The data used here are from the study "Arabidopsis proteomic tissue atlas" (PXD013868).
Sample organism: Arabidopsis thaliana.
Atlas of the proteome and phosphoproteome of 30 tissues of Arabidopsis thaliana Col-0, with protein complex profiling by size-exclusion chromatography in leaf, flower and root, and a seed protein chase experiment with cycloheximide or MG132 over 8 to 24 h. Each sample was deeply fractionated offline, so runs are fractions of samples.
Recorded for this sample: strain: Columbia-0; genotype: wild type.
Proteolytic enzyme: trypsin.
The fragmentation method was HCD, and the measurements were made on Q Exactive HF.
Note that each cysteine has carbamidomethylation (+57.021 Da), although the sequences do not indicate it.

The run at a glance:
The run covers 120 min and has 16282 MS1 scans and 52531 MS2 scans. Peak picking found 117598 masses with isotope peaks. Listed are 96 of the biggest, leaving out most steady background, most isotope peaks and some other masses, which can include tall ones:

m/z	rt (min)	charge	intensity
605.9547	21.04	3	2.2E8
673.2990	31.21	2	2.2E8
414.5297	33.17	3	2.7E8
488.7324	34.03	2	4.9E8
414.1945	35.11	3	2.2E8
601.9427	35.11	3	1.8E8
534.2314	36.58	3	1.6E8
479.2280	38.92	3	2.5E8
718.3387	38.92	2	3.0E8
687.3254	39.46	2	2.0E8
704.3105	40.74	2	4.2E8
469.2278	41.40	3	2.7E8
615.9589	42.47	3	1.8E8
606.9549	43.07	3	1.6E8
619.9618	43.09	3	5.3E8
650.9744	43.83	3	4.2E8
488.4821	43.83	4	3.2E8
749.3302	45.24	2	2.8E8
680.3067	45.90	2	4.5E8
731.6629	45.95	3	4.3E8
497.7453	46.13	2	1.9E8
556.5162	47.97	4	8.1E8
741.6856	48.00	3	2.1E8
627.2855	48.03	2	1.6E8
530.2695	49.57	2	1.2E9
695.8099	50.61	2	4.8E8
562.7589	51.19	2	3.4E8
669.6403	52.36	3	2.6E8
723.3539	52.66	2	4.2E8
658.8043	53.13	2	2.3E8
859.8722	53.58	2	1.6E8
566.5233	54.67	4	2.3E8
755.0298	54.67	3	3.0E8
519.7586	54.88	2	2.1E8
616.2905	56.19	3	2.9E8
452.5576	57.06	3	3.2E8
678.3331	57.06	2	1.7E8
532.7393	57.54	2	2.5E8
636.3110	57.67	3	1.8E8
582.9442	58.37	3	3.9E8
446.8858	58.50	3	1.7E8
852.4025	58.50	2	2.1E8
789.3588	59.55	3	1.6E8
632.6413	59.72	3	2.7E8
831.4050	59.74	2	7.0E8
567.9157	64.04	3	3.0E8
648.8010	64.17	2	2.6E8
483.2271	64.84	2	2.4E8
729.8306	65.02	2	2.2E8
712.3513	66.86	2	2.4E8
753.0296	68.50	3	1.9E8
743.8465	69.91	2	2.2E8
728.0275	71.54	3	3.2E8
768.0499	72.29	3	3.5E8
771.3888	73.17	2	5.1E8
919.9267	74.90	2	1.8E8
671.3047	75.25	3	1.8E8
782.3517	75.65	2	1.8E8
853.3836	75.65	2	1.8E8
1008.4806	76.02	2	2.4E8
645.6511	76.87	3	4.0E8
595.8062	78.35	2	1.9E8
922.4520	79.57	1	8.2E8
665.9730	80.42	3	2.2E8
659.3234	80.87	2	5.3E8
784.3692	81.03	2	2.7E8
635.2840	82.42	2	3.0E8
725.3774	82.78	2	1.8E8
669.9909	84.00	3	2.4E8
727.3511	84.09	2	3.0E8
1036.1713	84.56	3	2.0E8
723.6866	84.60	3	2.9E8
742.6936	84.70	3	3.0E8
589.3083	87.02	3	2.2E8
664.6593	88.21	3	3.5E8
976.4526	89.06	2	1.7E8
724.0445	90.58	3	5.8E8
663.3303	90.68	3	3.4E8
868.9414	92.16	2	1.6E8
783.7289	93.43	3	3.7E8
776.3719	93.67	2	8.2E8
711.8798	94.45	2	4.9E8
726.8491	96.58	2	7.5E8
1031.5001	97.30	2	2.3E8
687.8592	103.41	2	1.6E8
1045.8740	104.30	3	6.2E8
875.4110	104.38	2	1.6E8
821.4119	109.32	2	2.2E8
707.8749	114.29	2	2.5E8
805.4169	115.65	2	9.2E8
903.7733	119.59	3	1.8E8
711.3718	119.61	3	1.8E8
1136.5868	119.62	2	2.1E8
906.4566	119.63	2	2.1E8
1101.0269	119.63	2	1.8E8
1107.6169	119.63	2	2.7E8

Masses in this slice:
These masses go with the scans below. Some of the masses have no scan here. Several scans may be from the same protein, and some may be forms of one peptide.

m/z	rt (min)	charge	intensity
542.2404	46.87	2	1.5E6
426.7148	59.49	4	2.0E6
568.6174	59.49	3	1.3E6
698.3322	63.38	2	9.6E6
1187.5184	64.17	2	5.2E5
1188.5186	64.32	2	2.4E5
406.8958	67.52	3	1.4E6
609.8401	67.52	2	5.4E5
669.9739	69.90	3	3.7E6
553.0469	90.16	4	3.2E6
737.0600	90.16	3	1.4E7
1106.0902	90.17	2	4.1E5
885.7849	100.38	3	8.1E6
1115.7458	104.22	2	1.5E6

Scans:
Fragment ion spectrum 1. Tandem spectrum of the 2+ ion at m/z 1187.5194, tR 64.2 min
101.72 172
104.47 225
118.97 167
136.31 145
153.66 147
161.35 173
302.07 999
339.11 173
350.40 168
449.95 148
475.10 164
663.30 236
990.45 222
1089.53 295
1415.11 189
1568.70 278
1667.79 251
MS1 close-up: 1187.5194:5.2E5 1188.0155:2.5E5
Interpretation: DQYDGQVCYGVVNNVADDQSK, probable
Matched peaks:
- y6, 663.30
- y9, 990.45
- y10, 1089.53
- y14, 1568.70
- y15, 1667.79

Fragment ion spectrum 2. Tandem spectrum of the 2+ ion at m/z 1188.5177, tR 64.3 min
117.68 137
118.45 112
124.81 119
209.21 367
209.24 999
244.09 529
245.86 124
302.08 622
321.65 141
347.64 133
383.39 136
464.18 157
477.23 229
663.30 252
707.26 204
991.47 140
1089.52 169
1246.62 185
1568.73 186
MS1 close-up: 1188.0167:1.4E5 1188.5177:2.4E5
Interpretation: DQYDGQVCYGVVNNVADDQSK with an M+2 precursor, probable
Matched peaks:
- b2, 244.09
- internal QYDG, 464.18
- y4, 477.23
- y6, 663.30
- b6, 707.26
- y10, 1089.52

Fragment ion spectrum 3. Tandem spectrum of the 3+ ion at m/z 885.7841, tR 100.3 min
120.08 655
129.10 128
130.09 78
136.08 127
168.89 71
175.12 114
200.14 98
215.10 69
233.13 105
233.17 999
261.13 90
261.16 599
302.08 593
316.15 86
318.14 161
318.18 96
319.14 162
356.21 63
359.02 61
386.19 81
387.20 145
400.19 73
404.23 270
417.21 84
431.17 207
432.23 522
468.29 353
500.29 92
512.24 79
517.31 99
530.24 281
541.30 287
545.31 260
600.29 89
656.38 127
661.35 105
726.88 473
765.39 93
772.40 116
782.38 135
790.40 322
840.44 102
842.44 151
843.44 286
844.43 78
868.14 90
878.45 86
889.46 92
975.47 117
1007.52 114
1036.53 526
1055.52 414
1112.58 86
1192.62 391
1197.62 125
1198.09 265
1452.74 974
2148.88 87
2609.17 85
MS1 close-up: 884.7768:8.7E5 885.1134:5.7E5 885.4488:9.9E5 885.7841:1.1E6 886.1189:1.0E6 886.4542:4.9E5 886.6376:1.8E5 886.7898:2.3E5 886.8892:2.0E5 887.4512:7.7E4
Interpretation: IFGNIDSLDVQPYGVFVEEEQKK with an M+1 precursor, secure
Matched peaks:
- Imm-F, 120.08
- y1-H2O, 129.10
- y1-NH3, 130.09
- Imm-Y, 136.08
- internal DV, 215.10
- a2, 233.17
- b2, 261.16
- internal IDS, 316.15
- internal PYG, 318.14
- b3, 318.18
- internal FGN, 319.14
- internal GNID, 400.19
- a4, 404.23
- internal PYGV, 417.21
- b4, 432.23
- a5, 517.31
- b5, 545.31
- y5, 661.35
- y12²⁺, 726.88
- y13-NH3²⁺, 782.38
- y6, 790.40
- y14²⁺, 840.44
- b8-H2O, 842.44
- b8-H2O+i, 843.44
- y7, 889.46
- b9, 975.47
- y8, 1036.53
- y18²⁺, 1055.52
- y10, 1192.62
- y12, 1452.74

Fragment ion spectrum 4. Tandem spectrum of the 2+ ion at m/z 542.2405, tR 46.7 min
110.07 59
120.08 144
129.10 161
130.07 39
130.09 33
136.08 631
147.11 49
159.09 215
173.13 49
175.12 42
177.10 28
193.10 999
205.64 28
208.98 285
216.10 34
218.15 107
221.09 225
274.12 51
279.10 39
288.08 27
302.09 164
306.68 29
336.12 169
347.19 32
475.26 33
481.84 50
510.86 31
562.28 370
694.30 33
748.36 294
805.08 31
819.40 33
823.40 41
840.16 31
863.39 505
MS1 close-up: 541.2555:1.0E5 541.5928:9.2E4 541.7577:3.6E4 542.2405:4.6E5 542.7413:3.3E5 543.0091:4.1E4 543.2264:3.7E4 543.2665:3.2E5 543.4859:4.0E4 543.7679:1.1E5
Interpretation: GYDWSQEAK, secure
Matched peaks:
- y1-H2O, 129.10
- y1-NH3, 130.09
- Imm-Y, 136.08
- y1, 147.11
- Imm-W, 159.09
- a2, 193.10
- internal SQ, 216.10
- y2, 218.15
- b2, 221.09
- internal WS, 274.12
- internal YD, 279.10
- b3, 336.12
- y3, 347.19
- y4, 475.26
- y5, 562.28
- y6, 748.36
- y7, 863.39

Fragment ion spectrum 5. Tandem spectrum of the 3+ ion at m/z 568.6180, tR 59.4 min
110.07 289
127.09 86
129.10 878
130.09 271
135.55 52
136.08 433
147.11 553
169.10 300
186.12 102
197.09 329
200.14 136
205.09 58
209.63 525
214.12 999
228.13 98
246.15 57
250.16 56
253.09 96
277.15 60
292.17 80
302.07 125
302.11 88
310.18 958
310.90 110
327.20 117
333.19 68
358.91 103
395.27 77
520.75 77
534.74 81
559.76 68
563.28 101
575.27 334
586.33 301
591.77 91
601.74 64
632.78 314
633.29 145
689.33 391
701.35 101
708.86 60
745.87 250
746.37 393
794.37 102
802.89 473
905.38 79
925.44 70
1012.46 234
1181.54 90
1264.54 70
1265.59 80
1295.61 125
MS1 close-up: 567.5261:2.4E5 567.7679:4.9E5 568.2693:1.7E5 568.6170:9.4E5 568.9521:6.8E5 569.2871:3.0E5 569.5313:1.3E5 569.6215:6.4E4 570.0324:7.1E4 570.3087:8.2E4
Interpretation: VNLLDHSSHDYIYK, secure
Matched peaks:
- Imm-H, 110.07
- y1-H2O, 129.10
- y1-NH3, 130.09
- Imm-Y, 136.08
- y1, 147.11
- a2, 186.12
- b2-NH3, 197.09
- internal NL-CO, 200.14
- b2, 214.12
- internal NL, 228.13
- internal DH, 253.09
- internal YI, 277.15
- y2-H2O, 292.17
- y2, 310.18
- b3, 327.20
- b10²⁺, 559.76
- y9²⁺, 575.27
- y4, 586.33
- y10²⁺, 632.78
- y11²⁺, 689.33
- y5, 701.35
- y12²⁺, 745.87
- y12²⁺+i, 746.37
- y13-NH3²⁺, 794.37
- y13²⁺, 802.89
- y7, 925.44
- y8, 1012.46

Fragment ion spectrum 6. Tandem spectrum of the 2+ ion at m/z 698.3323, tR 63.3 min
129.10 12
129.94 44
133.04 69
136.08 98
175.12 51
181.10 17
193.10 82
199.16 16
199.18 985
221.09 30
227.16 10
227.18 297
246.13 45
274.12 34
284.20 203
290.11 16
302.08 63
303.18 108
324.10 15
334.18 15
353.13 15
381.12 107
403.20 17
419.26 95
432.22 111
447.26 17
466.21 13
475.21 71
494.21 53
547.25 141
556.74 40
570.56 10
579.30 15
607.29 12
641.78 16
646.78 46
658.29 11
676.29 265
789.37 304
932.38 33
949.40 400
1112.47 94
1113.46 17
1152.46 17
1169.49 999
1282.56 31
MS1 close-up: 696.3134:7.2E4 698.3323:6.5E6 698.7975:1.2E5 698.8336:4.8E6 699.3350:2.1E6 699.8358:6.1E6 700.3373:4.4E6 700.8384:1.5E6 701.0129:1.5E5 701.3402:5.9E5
Interpretation: LIGYCLEDEQR, secure
Matched peaks:
- Imm-C(cam), 133.04
- Imm-Y, 136.08
- y1, 175.12
- internal GY-CO, 193.10
- a2, 199.18
- internal GY, 221.09
- b2, 227.18
- internal CL-CO, 246.13
- internal CL, 274.12
- b3, 284.20
- y2, 303.18
- internal YC, 324.10
- internal IGY, 334.18
- internal GYC, 381.12
- a4, 419.26
- y3, 432.22
- b4, 447.26
- y7²⁺, 475.21
- internal IGYC, 494.21
- y4, 547.25
- y8²⁺, 556.74
- b5, 607.29
- y10²⁺, 641.78
- y5-H2O, 658.29
- y5, 676.29
- y6, 789.37
- y7-NH3, 932.38
- y7, 949.40
- y8, 1112.47
- y9-NH3, 1152.46
- y9, 1169.49
- y10, 1282.56

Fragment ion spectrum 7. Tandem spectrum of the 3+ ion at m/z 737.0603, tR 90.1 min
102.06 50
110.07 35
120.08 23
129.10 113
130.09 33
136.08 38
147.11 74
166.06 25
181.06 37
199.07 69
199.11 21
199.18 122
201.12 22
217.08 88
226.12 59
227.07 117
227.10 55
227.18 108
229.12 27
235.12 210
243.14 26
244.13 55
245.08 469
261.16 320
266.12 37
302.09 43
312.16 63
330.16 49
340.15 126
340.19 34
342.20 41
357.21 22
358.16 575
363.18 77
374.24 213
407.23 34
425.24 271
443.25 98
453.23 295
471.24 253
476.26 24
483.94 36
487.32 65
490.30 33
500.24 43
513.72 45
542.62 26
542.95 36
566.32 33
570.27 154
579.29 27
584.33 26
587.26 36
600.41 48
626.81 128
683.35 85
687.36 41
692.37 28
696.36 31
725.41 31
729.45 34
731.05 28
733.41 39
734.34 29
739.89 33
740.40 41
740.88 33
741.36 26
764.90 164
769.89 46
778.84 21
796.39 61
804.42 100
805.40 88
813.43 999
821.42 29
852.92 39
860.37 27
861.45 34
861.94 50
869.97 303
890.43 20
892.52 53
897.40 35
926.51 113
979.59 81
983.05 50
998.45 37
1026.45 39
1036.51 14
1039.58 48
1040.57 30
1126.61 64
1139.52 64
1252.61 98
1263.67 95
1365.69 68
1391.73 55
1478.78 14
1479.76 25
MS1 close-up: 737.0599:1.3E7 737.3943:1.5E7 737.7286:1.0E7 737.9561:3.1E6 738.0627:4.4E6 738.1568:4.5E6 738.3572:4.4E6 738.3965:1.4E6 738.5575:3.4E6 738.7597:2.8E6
Interpretation: EDLIIPHQHSFYELIINK, secure
Matched peaks:
- a1, 102.06
- Imm-H, 110.07
- Imm-F, 120.08
- y1-H2O, 129.10
- y1-NH3, 130.09
- Imm-Y, 136.08
- y1, 147.11
- internal LI-CO, 199.18
- internal DL-CO, 201.12
- a2, 217.08
- b2-H2O, 227.07
- internal LI, 227.18
- internal DL, 229.12
- internal PH, 235.12
- y2-NH3, 244.13
- b2, 245.08
- y2, 261.16
- internal HQ, 266.12
- a3, 330.16
- b3-H2O, 340.15
- internal DLI, 342.20
- y3-NH3, 357.21
- b3, 358.16
- internal PHQ, 363.18
- y3, 374.24
- a4, 443.25
- b4-H2O, 453.23
- b4, 471.24
- internal IPHQ, 476.26
- y4, 487.32
- internal PHQH, 500.24
- b5-H2O, 566.32
- b5, 584.33
- internal PHQHS, 587.26
- y5, 600.41
- y11-H2O²⁺, 687.36
- y11²⁺, 696.36
- y6, 729.45
- precursor-H2O³⁺, 731.05
- internal PHQHSF, 734.34
- y12²⁺, 764.90
- y13-H2O²⁺, 804.42
- y13²⁺, 813.43
- b14-H2O²⁺, 852.92
- y14-NH3²⁺, 861.45
- b14²⁺, 861.94
- y14²⁺, 869.97
- y7, 892.52
- y15²⁺, 926.51
- y16²⁺, 983.05
- y8, 1039.58
- y17²⁺, 1040.57
- y9, 1126.61
- y10, 1263.67
- y11, 1391.73

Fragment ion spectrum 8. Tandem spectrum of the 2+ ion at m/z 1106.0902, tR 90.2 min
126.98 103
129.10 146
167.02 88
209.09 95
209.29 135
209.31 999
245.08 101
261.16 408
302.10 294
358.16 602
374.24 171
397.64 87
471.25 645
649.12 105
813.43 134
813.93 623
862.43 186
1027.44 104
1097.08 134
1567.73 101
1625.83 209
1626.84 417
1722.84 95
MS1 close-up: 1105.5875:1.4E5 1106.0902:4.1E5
Interpretation: EDLIIPHQHSFYELIINK with an M+2 precursor, probable
Matched peaks:
- y1-H2O, 129.10
- b2, 245.08
- y2, 261.16
- b3, 358.16
- y3, 374.24
- b4, 471.25
- y13²⁺, 813.43
- y13²⁺+i, 813.93
- b14, 1722.84

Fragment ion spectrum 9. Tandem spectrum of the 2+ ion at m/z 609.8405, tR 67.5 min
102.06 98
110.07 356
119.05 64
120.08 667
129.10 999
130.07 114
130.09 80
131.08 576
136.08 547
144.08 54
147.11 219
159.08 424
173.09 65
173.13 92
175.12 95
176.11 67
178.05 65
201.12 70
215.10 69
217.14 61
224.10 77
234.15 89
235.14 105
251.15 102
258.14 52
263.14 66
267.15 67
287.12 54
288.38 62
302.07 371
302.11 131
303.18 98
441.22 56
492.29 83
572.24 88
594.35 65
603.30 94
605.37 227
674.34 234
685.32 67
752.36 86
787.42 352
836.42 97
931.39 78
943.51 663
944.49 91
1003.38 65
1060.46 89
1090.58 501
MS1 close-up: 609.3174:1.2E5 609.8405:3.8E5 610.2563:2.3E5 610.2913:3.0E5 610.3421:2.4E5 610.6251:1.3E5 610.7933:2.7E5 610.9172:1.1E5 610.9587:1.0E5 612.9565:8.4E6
Interpretation: KFGVLANWQR, secure
Matched peaks:
- Imm-F, 120.08
- y1, 175.12
- y2, 303.18
- y4, 603.30
- y5, 674.34
- y6, 787.42
- y8, 943.51
- y9, 1090.58

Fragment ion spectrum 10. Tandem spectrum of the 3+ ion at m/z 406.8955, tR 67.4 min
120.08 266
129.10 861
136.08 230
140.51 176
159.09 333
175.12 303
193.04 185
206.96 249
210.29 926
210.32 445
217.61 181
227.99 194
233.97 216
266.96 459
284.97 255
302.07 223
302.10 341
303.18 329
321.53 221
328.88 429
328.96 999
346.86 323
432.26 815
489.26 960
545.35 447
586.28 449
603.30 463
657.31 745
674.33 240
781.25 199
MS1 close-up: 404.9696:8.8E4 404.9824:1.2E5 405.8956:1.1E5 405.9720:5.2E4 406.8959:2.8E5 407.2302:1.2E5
Same neutral mass as scan 9, at another charge and at about the same time. The peaks in common include scan 9's y1, y2, y4 and y5.
Interpretation: KFGVLANWQR, secure
Matched peaks:
- Imm-F, 120.08
- Imm-W, 159.09
- y1, 175.12
- y2, 303.18
- b4, 432.26
- y3, 489.26
- b5, 545.35
- y4-NH3, 586.28
- y4, 603.30
- y5-NH3, 657.31
- y5, 674.33

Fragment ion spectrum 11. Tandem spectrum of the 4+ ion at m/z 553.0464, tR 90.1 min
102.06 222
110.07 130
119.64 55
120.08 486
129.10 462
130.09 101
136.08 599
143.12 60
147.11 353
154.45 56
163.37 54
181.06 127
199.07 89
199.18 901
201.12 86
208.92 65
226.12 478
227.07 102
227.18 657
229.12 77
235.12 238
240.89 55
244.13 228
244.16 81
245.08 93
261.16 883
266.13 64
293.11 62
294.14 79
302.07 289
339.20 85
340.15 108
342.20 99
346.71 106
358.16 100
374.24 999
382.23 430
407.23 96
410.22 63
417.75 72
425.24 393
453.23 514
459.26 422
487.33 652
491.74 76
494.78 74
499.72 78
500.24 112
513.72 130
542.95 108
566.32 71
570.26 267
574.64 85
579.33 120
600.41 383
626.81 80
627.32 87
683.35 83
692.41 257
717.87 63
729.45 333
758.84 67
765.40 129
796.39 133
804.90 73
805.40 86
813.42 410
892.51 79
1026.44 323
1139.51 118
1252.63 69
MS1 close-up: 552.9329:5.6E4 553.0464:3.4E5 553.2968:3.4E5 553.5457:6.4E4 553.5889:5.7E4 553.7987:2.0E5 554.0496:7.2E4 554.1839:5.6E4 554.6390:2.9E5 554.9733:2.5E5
The same neutral mass as scan 7, in a different charge state and at about the same time. The peaks in common include that scan's y1, y2, y3, y4, y5, y6, y7 and y13²⁺.
Interpretation: EDLIIPHQHSFYELIINK, secure
Matched peaks:
- a1, 102.06
- Imm-H, 110.07
- Imm-F, 120.08
- y1-H2O, 129.10
- y1-NH3, 130.09
- Imm-Y, 136.08
- y1, 147.11
- internal LI-CO, 199.18
- internal DL-CO, 201.12
- b2-H2O, 227.07
- internal LI, 227.18
- internal DL, 229.12
- internal PH, 235.12
- y2-NH3, 244.13
- y4²⁺, 244.16
- b2, 245.08
- y2, 261.16
- internal HQ, 266.13
- internal YE, 293.11
- b3-H2O, 340.15
- internal DLI, 342.20
- b3, 358.16
- y3, 374.24
- b4-H2O, 453.23
- y4, 487.33
- internal PHQH, 500.24
- b5-H2O, 566.32
- y5, 600.41
- y6, 729.45
- y13²⁺, 813.42
- y7, 892.51

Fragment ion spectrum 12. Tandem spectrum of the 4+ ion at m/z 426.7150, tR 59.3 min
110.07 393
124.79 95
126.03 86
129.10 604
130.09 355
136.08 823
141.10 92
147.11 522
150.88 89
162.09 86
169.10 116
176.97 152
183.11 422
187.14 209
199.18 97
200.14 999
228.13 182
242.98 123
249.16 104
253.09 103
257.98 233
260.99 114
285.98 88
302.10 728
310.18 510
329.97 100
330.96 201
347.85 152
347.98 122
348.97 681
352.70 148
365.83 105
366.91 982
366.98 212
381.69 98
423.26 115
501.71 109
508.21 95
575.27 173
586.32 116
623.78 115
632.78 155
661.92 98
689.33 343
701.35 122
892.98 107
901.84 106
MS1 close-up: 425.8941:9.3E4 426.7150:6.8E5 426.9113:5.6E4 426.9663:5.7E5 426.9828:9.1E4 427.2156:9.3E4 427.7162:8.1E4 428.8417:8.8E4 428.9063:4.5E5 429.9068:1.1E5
The same neutral mass as scan 5, in a different charge state and at about the same time. The peaks in common include scan 5's y1, y2, y4, y5, y9²⁺, y10²⁺ and y11²⁺.
Interpretation: VNLLDHSSHDYIYK, secure
Matched peaks:
- Imm-H, 110.07
- y1-H2O, 129.10
- y1-NH3, 130.09
- Imm-Y, 136.08
- y1, 147.11
- y2, 310.18
- b7-NH3²⁺, 381.69
- y3, 423.26
- y9²⁺, 575.27
- y4, 586.32
- y10-H2O²⁺, 623.78
- y10²⁺, 632.78
- y11²⁺, 689.33
- y5, 701.35

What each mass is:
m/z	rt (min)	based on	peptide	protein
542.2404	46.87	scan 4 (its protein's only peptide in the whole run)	GYDWSQEAK	CSN8 (rests on one peptide)
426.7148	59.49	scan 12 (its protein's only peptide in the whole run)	VNLLDHSSHDYIYK	OFUT35 (rests on one peptide)
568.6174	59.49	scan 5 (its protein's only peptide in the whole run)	VNLLDHSSHDYIYK	OFUT35 (rests on one peptide)
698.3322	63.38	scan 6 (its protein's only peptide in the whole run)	LIGYCLEDEQR	PBL1 (rests on one peptide)
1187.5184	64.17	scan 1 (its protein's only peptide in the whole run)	DQYDGQVCYGVVNNVADDQSK	Non-structural maintenance of chromosomes element 1 homolog (A0A7G2FG65) (rests on one peptide)
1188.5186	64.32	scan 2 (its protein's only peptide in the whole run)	DQYDGQVCYGVVNNVADDQSK with an M+2 precursor	Non-structural maintenance of chromosomes element 1 homolog (A0A7G2FG65) (rests on one peptide)
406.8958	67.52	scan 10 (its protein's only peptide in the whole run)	KFGVLANWQR	UEV1C (rests on one peptide)
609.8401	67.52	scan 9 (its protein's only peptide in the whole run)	KFGVLANWQR	UEV1C (rests on one peptide)
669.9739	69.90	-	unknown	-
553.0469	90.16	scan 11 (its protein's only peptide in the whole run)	EDLIIPHQHSFYELIINK	XCT (rests on one peptide)
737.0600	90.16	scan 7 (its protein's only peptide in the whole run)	EDLIIPHQHSFYELIINK	XCT (rests on one peptide)
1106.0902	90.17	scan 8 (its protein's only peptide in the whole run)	EDLIIPHQHSFYELIINK with an M+2 precursor	XCT (rests on one peptide)
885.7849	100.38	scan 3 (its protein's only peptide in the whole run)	IFGNIDSLDVQPYGVFVEEEQKK with an M+1 precursor	hypothetical protein (A0A7G2FEF9) (rests on one peptide)
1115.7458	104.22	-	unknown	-